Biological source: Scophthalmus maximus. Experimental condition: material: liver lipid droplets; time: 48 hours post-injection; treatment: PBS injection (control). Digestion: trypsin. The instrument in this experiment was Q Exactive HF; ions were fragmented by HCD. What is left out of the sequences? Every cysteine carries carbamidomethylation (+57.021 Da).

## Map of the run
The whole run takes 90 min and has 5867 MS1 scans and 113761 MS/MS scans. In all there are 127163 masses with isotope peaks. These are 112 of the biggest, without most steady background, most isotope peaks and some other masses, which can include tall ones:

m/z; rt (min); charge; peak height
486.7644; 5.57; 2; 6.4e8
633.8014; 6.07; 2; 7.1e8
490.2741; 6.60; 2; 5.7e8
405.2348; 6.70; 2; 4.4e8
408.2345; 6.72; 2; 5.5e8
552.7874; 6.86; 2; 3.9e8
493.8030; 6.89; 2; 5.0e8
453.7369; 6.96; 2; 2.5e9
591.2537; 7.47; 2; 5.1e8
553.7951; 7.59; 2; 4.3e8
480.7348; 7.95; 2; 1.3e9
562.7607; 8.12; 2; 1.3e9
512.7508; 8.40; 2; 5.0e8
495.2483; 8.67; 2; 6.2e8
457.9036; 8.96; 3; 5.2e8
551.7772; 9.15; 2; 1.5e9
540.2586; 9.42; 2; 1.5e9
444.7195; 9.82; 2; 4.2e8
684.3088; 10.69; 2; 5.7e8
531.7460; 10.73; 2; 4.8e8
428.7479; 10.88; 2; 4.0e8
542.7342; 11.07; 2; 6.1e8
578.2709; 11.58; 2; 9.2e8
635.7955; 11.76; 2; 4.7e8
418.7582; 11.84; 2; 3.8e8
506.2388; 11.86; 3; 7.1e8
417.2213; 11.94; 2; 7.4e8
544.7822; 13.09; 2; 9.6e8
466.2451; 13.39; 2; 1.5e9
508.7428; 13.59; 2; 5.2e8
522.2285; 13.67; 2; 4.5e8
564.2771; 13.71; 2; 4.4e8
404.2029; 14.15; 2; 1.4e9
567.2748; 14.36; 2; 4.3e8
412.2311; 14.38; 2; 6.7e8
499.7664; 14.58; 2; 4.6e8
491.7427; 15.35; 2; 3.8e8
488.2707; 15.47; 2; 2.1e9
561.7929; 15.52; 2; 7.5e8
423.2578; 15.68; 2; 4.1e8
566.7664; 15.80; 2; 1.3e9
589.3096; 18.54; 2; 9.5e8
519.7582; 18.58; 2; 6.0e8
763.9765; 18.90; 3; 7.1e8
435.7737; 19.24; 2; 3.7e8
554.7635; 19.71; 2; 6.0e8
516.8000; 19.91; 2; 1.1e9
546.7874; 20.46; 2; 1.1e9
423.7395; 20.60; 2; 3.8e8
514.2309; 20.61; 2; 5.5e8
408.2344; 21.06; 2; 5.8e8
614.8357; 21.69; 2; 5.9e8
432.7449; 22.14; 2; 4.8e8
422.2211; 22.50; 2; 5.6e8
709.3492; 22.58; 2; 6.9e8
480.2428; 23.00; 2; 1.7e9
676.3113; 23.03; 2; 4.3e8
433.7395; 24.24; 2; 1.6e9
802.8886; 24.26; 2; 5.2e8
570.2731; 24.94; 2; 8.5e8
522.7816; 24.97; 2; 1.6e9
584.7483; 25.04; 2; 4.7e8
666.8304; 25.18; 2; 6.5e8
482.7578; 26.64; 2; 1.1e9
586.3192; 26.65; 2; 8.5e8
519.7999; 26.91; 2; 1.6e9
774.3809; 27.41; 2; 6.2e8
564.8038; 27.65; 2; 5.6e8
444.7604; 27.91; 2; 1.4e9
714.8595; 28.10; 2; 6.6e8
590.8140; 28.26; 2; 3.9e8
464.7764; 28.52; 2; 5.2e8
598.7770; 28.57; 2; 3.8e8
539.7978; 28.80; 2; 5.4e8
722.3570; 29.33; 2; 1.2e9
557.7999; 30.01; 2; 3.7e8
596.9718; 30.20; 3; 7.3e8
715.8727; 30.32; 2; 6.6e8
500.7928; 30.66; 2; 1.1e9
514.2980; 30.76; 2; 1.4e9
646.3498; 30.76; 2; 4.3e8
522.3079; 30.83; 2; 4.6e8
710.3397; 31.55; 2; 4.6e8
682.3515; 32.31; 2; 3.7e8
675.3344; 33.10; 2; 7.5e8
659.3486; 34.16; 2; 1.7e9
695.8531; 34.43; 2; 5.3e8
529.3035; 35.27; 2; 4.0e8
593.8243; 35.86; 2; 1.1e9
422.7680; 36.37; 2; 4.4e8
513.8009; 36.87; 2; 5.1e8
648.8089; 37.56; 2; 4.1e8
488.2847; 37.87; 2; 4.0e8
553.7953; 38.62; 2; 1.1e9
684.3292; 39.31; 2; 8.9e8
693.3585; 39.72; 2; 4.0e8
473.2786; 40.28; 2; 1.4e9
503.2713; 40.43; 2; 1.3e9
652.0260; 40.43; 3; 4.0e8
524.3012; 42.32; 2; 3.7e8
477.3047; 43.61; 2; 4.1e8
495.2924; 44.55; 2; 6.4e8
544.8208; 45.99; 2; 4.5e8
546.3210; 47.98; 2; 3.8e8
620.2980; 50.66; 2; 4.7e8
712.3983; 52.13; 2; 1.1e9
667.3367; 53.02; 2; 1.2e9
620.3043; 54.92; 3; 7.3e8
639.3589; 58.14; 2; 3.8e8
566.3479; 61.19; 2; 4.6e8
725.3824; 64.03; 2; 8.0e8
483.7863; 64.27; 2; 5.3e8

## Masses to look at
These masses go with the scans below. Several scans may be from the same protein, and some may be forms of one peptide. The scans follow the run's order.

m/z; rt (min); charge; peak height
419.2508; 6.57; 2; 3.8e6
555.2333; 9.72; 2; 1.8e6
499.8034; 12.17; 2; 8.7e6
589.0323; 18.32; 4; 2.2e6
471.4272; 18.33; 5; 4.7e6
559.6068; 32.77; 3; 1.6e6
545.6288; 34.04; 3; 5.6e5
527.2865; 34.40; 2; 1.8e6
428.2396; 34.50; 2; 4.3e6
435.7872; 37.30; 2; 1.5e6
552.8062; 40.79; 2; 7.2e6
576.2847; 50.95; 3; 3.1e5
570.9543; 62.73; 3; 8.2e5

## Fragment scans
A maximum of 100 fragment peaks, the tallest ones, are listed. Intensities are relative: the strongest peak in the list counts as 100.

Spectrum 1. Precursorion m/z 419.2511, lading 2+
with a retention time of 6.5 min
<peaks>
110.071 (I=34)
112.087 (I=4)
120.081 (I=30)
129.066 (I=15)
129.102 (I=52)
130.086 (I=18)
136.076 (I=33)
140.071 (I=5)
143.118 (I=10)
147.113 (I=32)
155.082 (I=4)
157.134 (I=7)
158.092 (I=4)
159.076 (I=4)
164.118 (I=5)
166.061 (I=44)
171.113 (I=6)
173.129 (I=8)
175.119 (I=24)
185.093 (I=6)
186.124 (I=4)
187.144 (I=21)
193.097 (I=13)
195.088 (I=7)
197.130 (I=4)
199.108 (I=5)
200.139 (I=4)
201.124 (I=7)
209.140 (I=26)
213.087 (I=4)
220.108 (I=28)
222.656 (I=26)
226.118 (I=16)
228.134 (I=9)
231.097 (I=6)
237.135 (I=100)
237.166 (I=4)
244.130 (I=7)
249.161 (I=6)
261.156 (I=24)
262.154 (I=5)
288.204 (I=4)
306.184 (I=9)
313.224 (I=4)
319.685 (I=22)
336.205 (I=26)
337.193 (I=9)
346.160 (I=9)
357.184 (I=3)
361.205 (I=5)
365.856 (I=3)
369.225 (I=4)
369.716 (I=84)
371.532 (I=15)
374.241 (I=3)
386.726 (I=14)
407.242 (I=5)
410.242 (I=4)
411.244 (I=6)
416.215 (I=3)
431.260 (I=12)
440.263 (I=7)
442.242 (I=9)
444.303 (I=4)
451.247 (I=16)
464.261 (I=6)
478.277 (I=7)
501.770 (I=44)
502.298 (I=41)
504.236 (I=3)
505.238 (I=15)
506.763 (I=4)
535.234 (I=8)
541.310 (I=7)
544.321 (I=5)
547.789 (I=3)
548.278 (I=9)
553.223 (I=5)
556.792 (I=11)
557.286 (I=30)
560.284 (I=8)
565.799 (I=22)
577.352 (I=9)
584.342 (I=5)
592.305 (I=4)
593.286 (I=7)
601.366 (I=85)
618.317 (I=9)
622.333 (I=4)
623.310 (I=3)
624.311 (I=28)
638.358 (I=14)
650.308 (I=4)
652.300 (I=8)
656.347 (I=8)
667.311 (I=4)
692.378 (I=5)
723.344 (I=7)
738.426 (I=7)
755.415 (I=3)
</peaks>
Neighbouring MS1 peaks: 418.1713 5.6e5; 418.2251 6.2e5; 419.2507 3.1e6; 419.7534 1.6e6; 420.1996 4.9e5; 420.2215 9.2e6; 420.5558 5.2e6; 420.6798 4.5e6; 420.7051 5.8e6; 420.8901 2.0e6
Possible identities:
1) VHVAGLNK, 0.99
Protein: Putative adipocyte plasma membrane-associated protein (SMAX5B_021176, A0A2U9CE31)
Peak assignments: b2+ 237.135; y6+ 601.366; y7++ 369.716; y1-H2O+ 129.102; y5+ 502.298; Imm-H 110.071; y1+ 147.113; a2+ 209.140; b3+ 336.205; y2+ 261.156; y1-NH3+ 130.086; y4+ 431.260; b6+ 577.352; b7-H2O++ 337.193; internal-VAG 228.134; y7+ 738.426; y2-NH3+ 244.130; b5+ 464.261; y6-NH3+ 584.342; y7-NH3++ 361.205; b4+ 407.242; precursor-H2O++ 410.242; y3+ 374.241

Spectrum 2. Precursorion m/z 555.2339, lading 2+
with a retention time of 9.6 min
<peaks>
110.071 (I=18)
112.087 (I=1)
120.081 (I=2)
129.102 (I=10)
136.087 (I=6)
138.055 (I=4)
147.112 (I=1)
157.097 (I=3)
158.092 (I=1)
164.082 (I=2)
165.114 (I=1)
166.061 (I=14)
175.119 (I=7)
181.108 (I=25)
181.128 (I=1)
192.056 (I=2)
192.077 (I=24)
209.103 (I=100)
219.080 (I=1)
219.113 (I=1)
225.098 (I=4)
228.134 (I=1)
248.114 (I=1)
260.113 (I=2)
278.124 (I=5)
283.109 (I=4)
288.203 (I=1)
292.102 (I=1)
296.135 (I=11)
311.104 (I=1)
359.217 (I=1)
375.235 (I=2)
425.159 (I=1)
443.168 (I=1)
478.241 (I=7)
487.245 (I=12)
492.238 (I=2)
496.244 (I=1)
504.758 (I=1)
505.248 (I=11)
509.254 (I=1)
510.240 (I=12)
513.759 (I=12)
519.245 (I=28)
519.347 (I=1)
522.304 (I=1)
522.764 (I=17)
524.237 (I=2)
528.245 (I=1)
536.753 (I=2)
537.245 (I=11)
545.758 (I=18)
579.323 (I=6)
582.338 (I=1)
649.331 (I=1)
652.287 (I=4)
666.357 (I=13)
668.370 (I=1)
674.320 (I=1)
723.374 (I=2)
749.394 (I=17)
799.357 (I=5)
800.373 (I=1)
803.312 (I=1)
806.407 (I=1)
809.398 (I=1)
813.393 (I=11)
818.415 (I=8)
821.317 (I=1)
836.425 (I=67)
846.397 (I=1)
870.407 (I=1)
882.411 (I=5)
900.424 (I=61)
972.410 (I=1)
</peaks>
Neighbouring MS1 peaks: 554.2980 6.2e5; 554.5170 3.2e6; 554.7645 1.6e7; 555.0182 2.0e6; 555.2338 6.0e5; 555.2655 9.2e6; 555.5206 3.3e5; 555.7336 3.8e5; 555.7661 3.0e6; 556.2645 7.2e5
Possible identities:
1) M[Oxidation]YFTDSSSR, 0.90
Protein: Putative adipocyte plasma membrane-associated protein (SMAX5B_021176, A0A2U9CE31)
Peak assignments: y1+ 175.119; y7+ 799.357; y6+ 652.287; a2+ 283.109; Imm-F 120.081; Imm-R-NH3 112.087; b2+ 311.104; y1-NH3+ 158.092
Probable co-eluting peptide: AHSM[Oxidation]SGFSLR, charge 2, m/z 554.76; its peaks: b2+ 209.103; y2+ 288.203; b3+ 296.135; y3+ 375.235; b4+ 443.168; y4+ 522.304; y5+ 579.323; y6+ 666.357; y7+ 813.393; y8+ 900.424

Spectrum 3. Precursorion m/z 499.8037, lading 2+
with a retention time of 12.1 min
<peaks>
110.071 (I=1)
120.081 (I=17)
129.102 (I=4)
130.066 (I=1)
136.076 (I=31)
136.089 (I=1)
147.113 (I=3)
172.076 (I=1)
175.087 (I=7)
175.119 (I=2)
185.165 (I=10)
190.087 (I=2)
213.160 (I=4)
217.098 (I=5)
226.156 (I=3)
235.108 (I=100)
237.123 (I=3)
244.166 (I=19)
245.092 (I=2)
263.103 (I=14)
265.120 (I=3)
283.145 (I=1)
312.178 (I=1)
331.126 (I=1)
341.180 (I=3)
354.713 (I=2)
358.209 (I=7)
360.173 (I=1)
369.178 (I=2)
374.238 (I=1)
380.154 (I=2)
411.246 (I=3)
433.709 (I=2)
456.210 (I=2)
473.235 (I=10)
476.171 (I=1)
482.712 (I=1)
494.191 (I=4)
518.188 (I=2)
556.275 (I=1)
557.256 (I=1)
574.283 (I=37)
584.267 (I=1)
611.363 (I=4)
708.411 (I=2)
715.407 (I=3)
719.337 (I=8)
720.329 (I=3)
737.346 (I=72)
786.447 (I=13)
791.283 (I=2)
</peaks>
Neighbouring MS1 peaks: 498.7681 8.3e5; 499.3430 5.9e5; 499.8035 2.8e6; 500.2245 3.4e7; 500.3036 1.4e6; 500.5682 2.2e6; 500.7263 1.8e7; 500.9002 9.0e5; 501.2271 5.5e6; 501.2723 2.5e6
Possible identities:
1) LVAGGQVVAGK, 0.50
Protein: Putative adipocyte plasma membrane-associated protein (SMAX5B_021176, A0A2U9CE31), if the peptide is right
Peak assignments: y9+ 786.447; a2+ 185.165; y8++ 358.209; y1-H2O+ 129.102; b2+ 213.160; y1+ 147.113; y8+ 715.407; y4+ 374.238

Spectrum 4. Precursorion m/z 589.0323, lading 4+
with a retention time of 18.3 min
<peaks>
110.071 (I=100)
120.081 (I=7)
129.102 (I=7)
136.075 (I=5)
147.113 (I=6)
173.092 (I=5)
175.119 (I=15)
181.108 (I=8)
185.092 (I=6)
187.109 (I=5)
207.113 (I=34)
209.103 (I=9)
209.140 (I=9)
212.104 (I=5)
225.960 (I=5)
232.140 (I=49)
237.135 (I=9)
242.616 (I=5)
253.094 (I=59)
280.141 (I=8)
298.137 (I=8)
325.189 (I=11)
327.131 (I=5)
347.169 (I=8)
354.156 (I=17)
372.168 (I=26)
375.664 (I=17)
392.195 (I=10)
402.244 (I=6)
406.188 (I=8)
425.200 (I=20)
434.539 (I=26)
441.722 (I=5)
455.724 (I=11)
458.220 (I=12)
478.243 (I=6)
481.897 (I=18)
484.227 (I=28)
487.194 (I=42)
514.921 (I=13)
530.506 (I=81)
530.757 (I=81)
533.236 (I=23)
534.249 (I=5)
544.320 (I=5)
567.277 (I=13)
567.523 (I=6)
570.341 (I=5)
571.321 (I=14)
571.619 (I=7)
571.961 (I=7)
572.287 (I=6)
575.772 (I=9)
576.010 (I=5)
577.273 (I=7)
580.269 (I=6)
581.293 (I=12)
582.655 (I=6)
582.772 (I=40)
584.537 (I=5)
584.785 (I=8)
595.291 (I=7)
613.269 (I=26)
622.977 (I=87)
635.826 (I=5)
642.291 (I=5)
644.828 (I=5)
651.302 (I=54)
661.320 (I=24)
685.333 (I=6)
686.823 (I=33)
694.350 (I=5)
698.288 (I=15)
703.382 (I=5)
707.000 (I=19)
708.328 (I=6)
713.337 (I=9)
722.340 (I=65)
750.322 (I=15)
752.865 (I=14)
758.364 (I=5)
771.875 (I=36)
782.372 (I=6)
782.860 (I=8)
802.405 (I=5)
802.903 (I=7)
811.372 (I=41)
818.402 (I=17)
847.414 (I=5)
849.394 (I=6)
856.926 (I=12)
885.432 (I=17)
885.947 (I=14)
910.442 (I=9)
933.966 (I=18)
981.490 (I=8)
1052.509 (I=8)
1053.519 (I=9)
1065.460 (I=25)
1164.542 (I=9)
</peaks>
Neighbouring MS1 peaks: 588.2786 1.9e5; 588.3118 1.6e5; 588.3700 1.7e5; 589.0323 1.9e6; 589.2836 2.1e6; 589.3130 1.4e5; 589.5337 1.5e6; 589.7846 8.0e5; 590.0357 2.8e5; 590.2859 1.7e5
Possible identities:
1) SFHDPGGLVAAHVSEVHEHDGR, 0.99
Protein: Putative adipocyte plasma membrane-associated protein (SMAX5B_021176, A0A2U9CE31)
Peak assignments: Imm-H 110.071; y18+++ 622.977; y20++++ isotope 530.757; y20++++ 530.506; y13++ 722.340; internal-HD 253.094; y11++ 651.302; y2+ 232.140; b4+ 487.194; b8+ 811.372; y10++ 582.772; y14++ 771.875; a2+ 207.113; y12++ 686.823; y4+ 484.227; b3+ 372.168; y5+ 613.269; y11+++ 434.539; y9+ 1065.460; y19+++ 661.320; y9++ 533.236; y7++ 425.200; y20+++ 707.000; y13+++ 481.897; y18++ 933.966; b3-H2O+ 354.156; y17++ 885.432; y6++ 375.664; y6+ 750.322; y1+ 175.119; b7+ 698.288; b15++ 752.865; y14+++ 514.921; y21++++ 567.277; y16++ 856.926; y12+++ 458.220; b9++ 455.724; internal-PGGL 325.189; internal-HV-CO 209.140; b9+ 910.442; y10+ 1164.542; internal-HV 237.135; b11+ isotope 1053.519; internal-AH 209.103; y13-H2O++ 713.337; y3+ 347.169; y5-H2O++ 298.137; b11+ 1052.509; internal-AH-CO 181.108; precursor-NH3++++ 584.785; internal-AAH 280.141; b8++ 406.188; b10+ 981.490; y16+++ 571.619; Imm-F 120.081; b12++ 595.291; b16++ isotope 802.903; y21++++ isotope 567.523; y7+ 849.394; b13++ 644.828; b13-H2O++ 635.826; y4++ 242.616; internal-DPGG 327.131; internal-VS 187.109; precursor-H2O++++ 584.537; internal-PGG 212.104; y11-H2O++ 642.291; b16++ 802.405

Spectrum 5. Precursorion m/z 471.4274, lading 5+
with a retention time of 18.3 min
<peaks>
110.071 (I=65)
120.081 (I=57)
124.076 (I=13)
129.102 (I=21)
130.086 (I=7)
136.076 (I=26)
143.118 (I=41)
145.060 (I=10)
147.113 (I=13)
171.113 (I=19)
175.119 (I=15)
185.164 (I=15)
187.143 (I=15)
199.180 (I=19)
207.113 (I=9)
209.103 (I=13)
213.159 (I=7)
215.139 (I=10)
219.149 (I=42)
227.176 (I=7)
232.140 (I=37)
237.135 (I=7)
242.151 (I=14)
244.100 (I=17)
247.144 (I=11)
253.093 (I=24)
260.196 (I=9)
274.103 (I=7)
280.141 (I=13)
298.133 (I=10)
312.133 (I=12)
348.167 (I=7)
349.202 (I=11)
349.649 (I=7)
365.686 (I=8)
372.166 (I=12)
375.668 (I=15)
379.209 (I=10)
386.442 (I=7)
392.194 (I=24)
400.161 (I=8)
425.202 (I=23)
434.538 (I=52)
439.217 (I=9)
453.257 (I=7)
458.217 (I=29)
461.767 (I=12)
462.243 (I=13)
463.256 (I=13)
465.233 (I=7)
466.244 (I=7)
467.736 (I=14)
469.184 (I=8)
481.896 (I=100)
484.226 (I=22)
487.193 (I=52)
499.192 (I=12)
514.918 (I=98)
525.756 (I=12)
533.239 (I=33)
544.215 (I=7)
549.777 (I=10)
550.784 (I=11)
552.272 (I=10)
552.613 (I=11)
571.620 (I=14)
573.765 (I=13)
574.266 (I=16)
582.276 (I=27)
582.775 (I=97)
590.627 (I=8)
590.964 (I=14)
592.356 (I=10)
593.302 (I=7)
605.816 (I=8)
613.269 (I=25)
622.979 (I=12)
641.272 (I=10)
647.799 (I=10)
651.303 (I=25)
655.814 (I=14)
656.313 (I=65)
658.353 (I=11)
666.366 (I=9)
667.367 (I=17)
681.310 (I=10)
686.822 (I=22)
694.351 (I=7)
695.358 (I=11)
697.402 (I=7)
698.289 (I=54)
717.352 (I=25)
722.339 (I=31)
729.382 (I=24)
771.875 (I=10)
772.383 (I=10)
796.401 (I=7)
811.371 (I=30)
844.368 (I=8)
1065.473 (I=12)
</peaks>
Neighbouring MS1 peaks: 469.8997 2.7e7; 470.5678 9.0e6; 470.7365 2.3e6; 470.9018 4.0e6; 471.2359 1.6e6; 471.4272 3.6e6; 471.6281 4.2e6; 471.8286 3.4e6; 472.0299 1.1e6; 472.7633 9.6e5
The same neutral mass as scan 4, in a different charge state and at about the same time. Recurring here: scan 4's y12++, y12+++, y13++, y13+++, y14++, y14+++, y16+++ and y18+++.
Possible identities:
1) SFHDPGGLVAAHVSEVHEHDGR, 0.99
Protein: Putative adipocyte plasma membrane-associated protein (SMAX5B_021176, A0A2U9CE31)
Peak assignments: y13+++ 481.896; y14+++ 514.918; y10++ 582.775; Imm-H 110.071; Imm-F 120.081; b7+ 698.289; y11+++ 434.538; b4+ 487.193; internal-GL-CO 143.118; y2+ 232.140; y9++ 533.239; y13++ 722.339; b8+ 811.371; y12+++ 458.217; y5+ 613.269; y11++ 651.303; internal-HD 253.093; y7++ 425.202; y4+ 484.226; y12++ 686.822; internal-GL 171.113; b4++ 244.100; y10-H2O++ isotope 574.266; y1+ 175.119; y6++ 375.668; internal-LV-CO 185.164; internal-VAA 242.151; y16+++ 571.620; y17+++ isotope 590.964; y10-H2O++ 573.765; internal-AH 209.103; internal-AAH 280.141; y9+ 1065.473; y18+++ 622.979; b6-H2O++ 312.133; b3+ 372.166; y15+++ 552.613; y14++ isotope 772.383; y14++ 771.875; b6+ 641.272; y5-H2O++ 298.133; internal-VAAH 379.209; a2+ 207.113; internal-FHD 400.161; b4-H2O+ 469.184; y17+++ 590.627; b7++ 349.649; internal-LV 213.159; internal-HV 237.135

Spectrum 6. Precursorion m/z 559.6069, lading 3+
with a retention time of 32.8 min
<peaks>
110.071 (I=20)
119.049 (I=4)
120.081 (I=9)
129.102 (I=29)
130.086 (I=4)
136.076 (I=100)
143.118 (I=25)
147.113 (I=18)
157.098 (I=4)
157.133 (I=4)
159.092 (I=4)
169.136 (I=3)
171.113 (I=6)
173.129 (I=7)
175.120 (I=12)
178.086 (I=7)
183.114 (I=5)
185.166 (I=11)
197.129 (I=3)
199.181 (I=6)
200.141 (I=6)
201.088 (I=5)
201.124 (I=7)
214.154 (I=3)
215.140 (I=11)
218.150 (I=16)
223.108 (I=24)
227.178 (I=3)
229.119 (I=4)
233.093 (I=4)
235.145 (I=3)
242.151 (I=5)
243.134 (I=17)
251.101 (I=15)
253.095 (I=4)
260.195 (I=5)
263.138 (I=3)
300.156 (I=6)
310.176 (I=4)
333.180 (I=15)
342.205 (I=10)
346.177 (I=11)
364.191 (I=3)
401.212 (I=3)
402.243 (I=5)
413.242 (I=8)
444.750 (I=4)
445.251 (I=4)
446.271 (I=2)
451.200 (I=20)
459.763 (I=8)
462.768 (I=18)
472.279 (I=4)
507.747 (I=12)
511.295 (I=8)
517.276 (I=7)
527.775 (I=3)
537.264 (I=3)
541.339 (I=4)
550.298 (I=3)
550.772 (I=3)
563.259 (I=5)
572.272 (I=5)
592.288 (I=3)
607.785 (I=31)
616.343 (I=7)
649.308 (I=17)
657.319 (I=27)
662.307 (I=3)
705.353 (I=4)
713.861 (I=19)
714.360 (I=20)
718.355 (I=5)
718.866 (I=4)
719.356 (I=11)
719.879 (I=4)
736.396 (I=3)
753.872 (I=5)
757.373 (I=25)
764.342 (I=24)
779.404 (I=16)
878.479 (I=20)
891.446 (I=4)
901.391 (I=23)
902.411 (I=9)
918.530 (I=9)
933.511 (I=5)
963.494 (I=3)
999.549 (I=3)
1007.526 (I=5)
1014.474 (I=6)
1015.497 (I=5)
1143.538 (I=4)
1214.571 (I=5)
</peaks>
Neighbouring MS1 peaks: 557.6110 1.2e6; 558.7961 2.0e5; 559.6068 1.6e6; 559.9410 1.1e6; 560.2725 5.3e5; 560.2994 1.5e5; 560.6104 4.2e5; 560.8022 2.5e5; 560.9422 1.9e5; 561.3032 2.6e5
Possible identities:
1) YSLVAELHDGGVCTR, 0.99
Protein: Putative adipocyte plasma membrane-associated protein (SMAX5B_021176, A0A2U9CE31)
Peak assignments: Imm-Y 136.076; y11++ 607.785; internal-GV-CO 129.102; y12++ 657.319; y14++ 757.373; internal-VA-CO 143.118; y7+ 764.342; a2+ 223.108; y8+ 901.391; Imm-H 110.071; y8++ 451.200; y13++ isotope 714.360; y13++ 713.861; y6+ 649.308; internal-EL 243.134; b2+ 251.101; y1+ 175.120; y9++ 507.747; b3-H2O+ 346.177; internal-EL-CO 215.140; internal-LVAE 413.242; internal-SL 201.124; internal-SL-CO 173.129; y9+ 1014.474; internal-VA 171.113; internal-VAE 300.156; y10++ 572.272; internal-SL-H2O 183.114; y11+ 1214.571; internal-AE 201.088; y10-H2O++ 563.259; y10+ 1143.538; b4-H2O+ 445.251; internal-GV 157.098; y13-NH3++ 705.353; b2-H2O+ 233.093; internal-HD 253.095; b3+ 364.191; y5+ 592.288

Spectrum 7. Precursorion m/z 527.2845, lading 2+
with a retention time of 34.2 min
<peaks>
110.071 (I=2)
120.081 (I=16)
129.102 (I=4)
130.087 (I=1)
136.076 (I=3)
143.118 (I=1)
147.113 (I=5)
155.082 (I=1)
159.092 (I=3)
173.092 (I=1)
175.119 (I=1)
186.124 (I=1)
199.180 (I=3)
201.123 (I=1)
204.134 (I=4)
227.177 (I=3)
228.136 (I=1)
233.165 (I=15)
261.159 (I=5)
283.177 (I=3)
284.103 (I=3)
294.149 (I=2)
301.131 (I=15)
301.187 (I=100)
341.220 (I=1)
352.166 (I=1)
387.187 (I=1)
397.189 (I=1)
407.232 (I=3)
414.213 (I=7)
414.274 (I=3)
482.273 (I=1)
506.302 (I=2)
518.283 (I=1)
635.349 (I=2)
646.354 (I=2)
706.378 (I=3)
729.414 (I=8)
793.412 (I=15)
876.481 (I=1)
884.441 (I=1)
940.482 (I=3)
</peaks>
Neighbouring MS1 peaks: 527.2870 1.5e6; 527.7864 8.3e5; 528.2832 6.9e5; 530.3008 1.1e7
Possible identities:
1) LFSAEVLM[Oxidation]K, 0.99
Protein: Putative adipocyte plasma membrane-associated protein (SMAX5B_021176, A0A2U9CE31)
Peak assignments: Imm-F 120.081; a2+ 233.165; y7+ 793.412; y7-CH4SO+ 729.414; y1+ 147.113; b2+ 261.159; y1-H2O+ 129.102; y8+ 940.482; y6+ 706.378; y3+ 407.232; y2+ 294.149; y5+ 635.349; y4+ 506.302; internal-SAEV 387.187; y8-CH4SO+ 876.481; y1-NH3+ 130.087; precursor-H2O++ 518.283

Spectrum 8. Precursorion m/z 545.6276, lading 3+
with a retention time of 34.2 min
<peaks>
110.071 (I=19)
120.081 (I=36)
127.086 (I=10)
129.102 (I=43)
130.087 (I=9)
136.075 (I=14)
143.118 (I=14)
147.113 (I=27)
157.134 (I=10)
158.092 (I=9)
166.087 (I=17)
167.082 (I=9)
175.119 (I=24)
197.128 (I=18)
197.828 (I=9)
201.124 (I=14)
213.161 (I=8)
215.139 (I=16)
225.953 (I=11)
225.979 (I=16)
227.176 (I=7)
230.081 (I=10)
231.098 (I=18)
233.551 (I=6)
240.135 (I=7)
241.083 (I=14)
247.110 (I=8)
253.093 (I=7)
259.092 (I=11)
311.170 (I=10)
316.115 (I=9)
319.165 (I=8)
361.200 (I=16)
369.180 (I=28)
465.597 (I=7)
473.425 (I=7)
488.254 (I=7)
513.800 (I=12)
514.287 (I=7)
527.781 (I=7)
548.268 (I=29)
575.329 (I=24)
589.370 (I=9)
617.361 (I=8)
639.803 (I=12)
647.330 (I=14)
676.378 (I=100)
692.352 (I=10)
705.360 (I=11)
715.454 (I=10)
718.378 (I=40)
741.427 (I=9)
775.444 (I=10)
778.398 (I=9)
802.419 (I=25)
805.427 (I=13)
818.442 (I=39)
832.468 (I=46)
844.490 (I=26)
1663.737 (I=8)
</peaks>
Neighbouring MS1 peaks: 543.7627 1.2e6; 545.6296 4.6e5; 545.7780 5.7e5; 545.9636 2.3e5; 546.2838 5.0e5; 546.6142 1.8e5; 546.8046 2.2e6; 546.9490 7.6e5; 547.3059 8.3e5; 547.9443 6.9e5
Possible identities:
1) KLSFINDVAVTQDGK, 0.95
Protein: Putative adipocyte plasma membrane-associated protein (SMAX5B_021176, A0A2U9CE31)
Peak assignments: y1-H2O+ 129.102; y7+ 718.378; b7+ 818.442; Imm-F 120.081; y5+ 548.268; y1+ 147.113; y6+ 647.330; b5+ 589.370; y1-NH3+ 130.087; y3+ 319.165

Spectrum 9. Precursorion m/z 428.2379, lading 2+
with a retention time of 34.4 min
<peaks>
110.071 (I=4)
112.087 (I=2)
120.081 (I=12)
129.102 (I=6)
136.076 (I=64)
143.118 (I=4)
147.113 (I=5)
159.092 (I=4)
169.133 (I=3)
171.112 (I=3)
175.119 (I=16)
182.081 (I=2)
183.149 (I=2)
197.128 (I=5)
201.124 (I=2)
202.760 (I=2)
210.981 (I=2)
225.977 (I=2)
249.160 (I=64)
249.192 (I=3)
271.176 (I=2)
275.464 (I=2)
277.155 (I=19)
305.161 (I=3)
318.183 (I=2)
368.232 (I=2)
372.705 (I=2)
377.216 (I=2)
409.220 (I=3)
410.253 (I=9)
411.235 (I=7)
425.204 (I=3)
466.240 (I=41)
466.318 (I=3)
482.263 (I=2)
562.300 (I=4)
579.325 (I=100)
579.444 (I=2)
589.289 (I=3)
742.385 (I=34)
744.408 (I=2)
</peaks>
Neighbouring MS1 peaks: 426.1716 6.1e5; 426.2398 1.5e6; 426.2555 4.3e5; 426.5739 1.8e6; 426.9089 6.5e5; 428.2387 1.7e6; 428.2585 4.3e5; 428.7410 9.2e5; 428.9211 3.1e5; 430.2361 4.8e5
Possible identities:
1) LYLGSFR, 0.85
Protein: Putative adipocyte plasma membrane-associated protein (SMAX5B_021176, A0A2U9CE31)
Peak assignments: y5+ 579.325; Imm-Y 136.076; a2+ 249.160; y4+ 466.240; y6+ 742.385; b2+ 277.155; y1+ 175.119; Imm-F 120.081; y5-NH3+ 562.300; internal-LG-CO 143.118; y2-NH3+ 305.161; internal-LG 171.112; y3+ 409.220; Imm-R-NH3 112.087

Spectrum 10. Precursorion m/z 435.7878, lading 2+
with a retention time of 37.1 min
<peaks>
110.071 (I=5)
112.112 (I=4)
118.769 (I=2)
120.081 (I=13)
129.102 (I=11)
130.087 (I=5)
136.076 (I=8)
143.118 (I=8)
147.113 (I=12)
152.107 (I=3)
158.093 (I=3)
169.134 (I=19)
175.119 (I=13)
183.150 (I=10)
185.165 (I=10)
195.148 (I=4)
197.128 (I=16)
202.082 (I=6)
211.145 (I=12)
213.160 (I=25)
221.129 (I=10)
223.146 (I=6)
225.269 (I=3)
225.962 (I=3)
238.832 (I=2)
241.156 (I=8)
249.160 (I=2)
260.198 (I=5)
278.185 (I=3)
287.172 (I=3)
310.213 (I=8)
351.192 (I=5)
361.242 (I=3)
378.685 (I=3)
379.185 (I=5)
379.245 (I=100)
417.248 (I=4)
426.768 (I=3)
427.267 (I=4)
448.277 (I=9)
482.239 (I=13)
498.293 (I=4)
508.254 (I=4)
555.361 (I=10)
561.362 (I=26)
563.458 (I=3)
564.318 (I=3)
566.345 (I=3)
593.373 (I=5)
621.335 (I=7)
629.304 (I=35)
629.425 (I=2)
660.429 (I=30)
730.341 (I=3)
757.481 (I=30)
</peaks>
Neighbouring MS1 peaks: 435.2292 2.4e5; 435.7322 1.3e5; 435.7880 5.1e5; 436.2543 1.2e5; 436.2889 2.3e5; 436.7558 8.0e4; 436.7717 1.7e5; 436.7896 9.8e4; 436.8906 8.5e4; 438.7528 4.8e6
Possible identities:
1) LPVLSTIK, 0.99
Protein: COP9 signalosome complex subunit 6 (F2P81_008196, A0A6A4TAH6)
Peak assignments: y7++ 379.245; y6+ 660.429; y7+ 757.481; y5+ 561.362; internal-VL 213.160; internal-PV-CO 169.134; internal-PV 197.128; b2+ 211.145; y1+ 147.113; y1-H2O+ 129.102; internal-VL-CO 185.165; a2+ 183.150; y4+ 448.277; b3+ 310.213; y1-NH3+ 130.087; y2+ 260.198; internal-PVLST 498.293; y3+ 361.242

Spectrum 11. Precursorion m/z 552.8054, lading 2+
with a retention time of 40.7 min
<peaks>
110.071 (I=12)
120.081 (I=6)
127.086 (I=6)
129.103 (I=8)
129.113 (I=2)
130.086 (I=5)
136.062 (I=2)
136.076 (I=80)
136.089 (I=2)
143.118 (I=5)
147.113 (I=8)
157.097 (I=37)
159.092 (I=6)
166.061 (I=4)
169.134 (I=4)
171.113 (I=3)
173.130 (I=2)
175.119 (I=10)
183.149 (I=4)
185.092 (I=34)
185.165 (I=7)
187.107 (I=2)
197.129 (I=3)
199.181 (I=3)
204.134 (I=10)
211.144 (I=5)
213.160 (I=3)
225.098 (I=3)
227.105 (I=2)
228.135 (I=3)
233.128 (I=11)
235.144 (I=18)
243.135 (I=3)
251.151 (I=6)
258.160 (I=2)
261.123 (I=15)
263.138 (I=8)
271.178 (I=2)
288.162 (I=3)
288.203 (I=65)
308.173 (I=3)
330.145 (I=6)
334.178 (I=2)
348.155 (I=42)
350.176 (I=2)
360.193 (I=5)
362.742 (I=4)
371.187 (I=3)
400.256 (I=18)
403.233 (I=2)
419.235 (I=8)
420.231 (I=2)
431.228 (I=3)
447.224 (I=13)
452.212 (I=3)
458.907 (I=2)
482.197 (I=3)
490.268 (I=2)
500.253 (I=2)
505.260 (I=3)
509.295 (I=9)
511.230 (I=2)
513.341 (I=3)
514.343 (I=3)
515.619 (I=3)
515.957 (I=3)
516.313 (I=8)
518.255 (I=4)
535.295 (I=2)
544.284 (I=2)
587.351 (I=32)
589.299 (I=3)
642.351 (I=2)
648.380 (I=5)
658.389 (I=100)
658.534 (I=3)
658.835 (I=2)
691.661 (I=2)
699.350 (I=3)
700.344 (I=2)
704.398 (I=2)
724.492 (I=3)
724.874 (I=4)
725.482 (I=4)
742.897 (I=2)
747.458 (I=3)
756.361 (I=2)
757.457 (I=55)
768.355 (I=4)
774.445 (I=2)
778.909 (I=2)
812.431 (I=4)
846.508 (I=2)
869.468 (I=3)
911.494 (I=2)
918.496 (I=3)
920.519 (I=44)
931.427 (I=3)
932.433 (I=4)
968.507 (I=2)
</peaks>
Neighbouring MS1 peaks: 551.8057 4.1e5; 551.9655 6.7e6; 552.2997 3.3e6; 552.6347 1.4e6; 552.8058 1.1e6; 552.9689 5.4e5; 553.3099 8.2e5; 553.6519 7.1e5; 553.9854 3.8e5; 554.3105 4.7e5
Possible identities:
1) SPYVAALDLR, 0.99
Protein: Putative adipocyte plasma membrane-associated protein (SMAX5B_021176, A0A2U9CE31)
Peak assignments: y6+ 658.389; Imm-Y 136.076; y2+ 288.203; y7+ 757.457; y8+ 920.519; b3+ 348.155; a2+ 157.097; b2+ 185.092; y5+ 587.351; internal-YV-CO 235.144; internal-PY 261.123; b4+ 447.224; internal-PY-CO 233.128; y1+ 175.119; y9++ 509.295; y4+ 516.313; internal-YV 263.138; b3-H2O+ 330.145; internal-PYV 360.193; internal-VA-CO 143.118; b6+ 589.299; internal-VA 171.113; internal-PYVA 431.228; y3+ 403.233; b5-H2O+ 500.253; y2-NH3+ 271.178; internal-YVA 334.178; Imm-R 129.113

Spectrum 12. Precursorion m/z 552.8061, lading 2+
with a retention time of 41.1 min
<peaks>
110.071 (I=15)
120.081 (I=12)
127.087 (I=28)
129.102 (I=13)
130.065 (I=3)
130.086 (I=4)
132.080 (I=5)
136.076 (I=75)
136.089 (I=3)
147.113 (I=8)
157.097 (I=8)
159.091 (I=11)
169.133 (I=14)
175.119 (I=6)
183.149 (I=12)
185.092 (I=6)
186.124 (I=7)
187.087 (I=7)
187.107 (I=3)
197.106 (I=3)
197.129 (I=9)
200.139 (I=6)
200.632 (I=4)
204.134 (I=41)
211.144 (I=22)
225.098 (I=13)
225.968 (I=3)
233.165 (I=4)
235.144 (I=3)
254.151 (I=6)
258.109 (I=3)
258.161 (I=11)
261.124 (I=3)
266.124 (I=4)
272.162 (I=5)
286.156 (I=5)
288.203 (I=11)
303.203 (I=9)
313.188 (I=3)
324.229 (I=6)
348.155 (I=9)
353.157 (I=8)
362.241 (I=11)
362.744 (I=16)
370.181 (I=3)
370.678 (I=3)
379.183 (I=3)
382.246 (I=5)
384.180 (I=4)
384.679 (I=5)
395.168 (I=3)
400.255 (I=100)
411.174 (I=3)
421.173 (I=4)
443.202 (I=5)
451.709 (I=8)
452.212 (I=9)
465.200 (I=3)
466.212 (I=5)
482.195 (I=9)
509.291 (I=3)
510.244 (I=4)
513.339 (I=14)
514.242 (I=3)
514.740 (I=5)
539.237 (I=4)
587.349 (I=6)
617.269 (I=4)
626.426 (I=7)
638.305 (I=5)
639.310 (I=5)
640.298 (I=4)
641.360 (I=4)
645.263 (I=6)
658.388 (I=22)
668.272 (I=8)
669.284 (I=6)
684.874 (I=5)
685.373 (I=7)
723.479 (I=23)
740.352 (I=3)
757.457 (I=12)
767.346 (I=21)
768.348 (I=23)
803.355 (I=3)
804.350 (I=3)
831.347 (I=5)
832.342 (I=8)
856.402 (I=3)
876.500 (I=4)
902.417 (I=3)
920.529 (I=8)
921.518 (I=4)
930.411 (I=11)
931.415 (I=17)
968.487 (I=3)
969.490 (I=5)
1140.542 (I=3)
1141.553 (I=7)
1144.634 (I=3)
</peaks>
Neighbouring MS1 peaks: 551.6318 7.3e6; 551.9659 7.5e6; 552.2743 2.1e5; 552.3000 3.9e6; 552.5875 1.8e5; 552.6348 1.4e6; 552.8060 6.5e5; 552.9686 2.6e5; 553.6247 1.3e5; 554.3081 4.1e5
Same precursor as scan 11 and at about the same time. Recurring here: that scan's b2+, b3+, y1+, y2+, y5+, y6+, y7+ and y9++.
Possible identities:
1) SPYVAALDLR, 0.99
Protein: Putative adipocyte plasma membrane-associated protein (SMAX5B_021176, A0A2U9CE31)
Peak assignments: Imm-Y 136.076; y6+ 658.388; y7+ 757.457; y2+ 288.203; b3+ 348.155; a2+ 157.097; b2+ 185.092; y5+ 587.349; y1+ 175.119; y6-NH3+ 641.360; y9++ 509.291
Probable co-eluting peptide: VWSHQEYPLIPVGK, charge 3, m/z 551.63; its peaks: y1+ 147.113; y2+ 204.134; b2+ 286.156; y3+ 303.203; y4+ 400.255; b4+ 510.244; y5+ 513.339; y6+ 626.426; b5+ 638.305; y7+ 723.479; b6+ 767.346; b7+ 930.411; b9+ 1140.542

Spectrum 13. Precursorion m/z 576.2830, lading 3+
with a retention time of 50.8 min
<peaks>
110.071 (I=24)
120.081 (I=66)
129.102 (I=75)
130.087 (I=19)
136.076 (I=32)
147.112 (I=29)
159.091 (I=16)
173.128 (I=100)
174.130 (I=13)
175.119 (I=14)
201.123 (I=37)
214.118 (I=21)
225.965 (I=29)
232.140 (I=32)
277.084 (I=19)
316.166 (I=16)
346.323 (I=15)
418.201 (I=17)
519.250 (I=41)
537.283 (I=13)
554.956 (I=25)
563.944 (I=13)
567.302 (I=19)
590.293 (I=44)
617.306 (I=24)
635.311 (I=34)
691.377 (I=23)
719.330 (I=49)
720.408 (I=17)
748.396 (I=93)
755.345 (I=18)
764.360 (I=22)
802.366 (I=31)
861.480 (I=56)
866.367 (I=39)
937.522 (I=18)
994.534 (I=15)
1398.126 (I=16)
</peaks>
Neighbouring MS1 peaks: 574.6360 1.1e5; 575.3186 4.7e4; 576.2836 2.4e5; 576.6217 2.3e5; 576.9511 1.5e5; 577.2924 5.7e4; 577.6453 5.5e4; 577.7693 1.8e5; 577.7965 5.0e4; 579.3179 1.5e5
Possible identities:
1) RDYLSLIM[Oxidation]EATADGR, 0.90
Protein: Putative adipocyte plasma membrane-associated protein (SMAX5B_021176, A0A2U9CE31)
Peak assignments: internal-LS-CO 173.128; b6+ 748.396; b7+ 861.480; y7+ 719.330; y6+ 590.293; y5+ 519.250; y8+ 866.367; internal-LS 201.123; b5+ 635.311; y2+ 232.140; Imm-Y 136.076; y8-CH4SO+ 802.366; b5-H2O+ 617.306; internal-M[Oxidation]E 277.084; y4+ 418.201; y1+ 175.119; internal-LS-CO isotope 174.130

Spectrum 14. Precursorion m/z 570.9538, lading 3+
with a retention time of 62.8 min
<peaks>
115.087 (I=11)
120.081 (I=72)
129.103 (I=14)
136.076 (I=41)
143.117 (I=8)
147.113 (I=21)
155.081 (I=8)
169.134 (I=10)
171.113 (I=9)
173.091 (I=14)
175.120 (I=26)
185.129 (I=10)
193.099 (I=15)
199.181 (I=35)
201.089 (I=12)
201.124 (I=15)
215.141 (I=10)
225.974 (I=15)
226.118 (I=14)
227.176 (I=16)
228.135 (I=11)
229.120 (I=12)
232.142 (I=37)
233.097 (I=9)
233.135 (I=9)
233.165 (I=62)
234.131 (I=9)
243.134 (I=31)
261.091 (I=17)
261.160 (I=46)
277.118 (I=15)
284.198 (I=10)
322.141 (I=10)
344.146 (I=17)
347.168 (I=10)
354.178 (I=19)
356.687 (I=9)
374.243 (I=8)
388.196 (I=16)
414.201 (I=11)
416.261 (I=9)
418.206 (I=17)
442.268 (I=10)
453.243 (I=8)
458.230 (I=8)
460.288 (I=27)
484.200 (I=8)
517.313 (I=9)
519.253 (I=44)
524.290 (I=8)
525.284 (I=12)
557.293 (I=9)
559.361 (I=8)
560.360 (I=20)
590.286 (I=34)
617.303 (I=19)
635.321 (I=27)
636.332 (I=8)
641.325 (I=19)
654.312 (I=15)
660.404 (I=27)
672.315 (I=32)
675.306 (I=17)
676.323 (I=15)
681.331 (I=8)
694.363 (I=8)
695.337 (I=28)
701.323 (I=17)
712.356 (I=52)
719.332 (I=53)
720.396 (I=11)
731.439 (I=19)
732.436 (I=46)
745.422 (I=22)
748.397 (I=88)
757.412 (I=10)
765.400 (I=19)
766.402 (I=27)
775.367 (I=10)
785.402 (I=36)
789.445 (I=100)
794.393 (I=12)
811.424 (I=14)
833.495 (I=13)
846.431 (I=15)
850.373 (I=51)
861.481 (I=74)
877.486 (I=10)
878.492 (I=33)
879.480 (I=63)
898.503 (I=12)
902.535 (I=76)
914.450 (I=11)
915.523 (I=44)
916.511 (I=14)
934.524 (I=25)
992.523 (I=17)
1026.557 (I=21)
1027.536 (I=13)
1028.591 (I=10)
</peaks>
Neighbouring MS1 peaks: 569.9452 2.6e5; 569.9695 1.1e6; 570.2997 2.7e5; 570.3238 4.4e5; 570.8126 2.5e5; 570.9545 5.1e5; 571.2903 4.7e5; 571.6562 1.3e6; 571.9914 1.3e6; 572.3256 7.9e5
Against scan 13, this peptide measures about 15.99 Da lighter. Recurring here: that scan's b6+, b7+, y1+, y2+, y4+, y5+, y6+ and y7+. Moved by the same mass: scan 13's y8+ to 850.373.
Possible identities:
1) RDYLSLIMEATADGR, 0.99
Protein: Putative adipocyte plasma membrane-associated protein (SMAX5B_021176, A0A2U9CE31)
Peak assignments: b6+ 748.397; b7+ 861.481; y7+ 719.332; y8+ 850.373; y5+ 519.253; Imm-Y 136.076; y2+ 232.142; y6+ 590.286; b5+ 635.321; y1+ 175.120; b5-H2O+ 617.303; y4+ 418.206; b8+ 992.523; y7-H2O+ 701.323; a7+ 833.495; y3+ 347.168
Probable co-eluting peptide: AENVLNAVIGSNSIALK, charge 3, m/z 571.66; its peaks: y1+ 147.113; b2+ 201.089; b4+ 414.201; b6+ 641.325; y8+ 789.445; y9+ 902.535

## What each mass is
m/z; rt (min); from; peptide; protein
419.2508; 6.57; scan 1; VHVAGLNK; Putative adipocyte plasma membrane-associated protein (A0A2U9CE31)
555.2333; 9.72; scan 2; M[Oxidation]YFTDSSSR; Putative adipocyte plasma membrane-associated protein (A0A2U9CE31)
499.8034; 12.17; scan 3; LVAGGQVVAGK (only a guess); Putative adipocyte plasma membrane-associated protein (A0A2U9CE31), if the peptide is right
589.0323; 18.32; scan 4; SFHDPGGLVAAHVSEVHEHDGR; Putative adipocyte plasma membrane-associated protein (A0A2U9CE31)
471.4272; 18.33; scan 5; SFHDPGGLVAAHVSEVHEHDGR; Putative adipocyte plasma membrane-associated protein (A0A2U9CE31)
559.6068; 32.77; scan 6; YSLVAELHDGGVCTR; Putative adipocyte plasma membrane-associated protein (A0A2U9CE31)
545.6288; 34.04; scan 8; KLSFINDVAVTQDGK; Putative adipocyte plasma membrane-associated protein (A0A2U9CE31)
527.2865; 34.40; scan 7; LFSAEVLM[Oxidation]K; Putative adipocyte plasma membrane-associated protein (A0A2U9CE31)
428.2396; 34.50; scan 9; LYLGSFR; Putative adipocyte plasma membrane-associated protein (A0A2U9CE31)
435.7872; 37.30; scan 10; LPVLSTIK; COP9 signalosome complex subunit 6 (A0A6A4TAH6)
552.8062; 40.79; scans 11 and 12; SPYVAALDLR; Putative adipocyte plasma membrane-associated protein (A0A2U9CE31)
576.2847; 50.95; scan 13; RDYLSLIM[Oxidation]EATADGR; Putative adipocyte plasma membrane-associated protein (A0A2U9CE31)
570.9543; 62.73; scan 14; RDYLSLIMEATADGR; Putative adipocyte plasma membrane-associated protein (A0A2U9CE31)

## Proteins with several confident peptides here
- Scans 1, 2, 4, 5, 6, 7, 8, 9, 11, 12, 13 and 14: 9 peptides of Putative adipocyte plasma membrane-associated protein (SMAX5B_021176, A0A2U9CE31). These scans cover residues 737-751, 753-761, 765-779, 825-832, 889-897 and 902-955 of its 957 residues. Scan 3 may belong here too.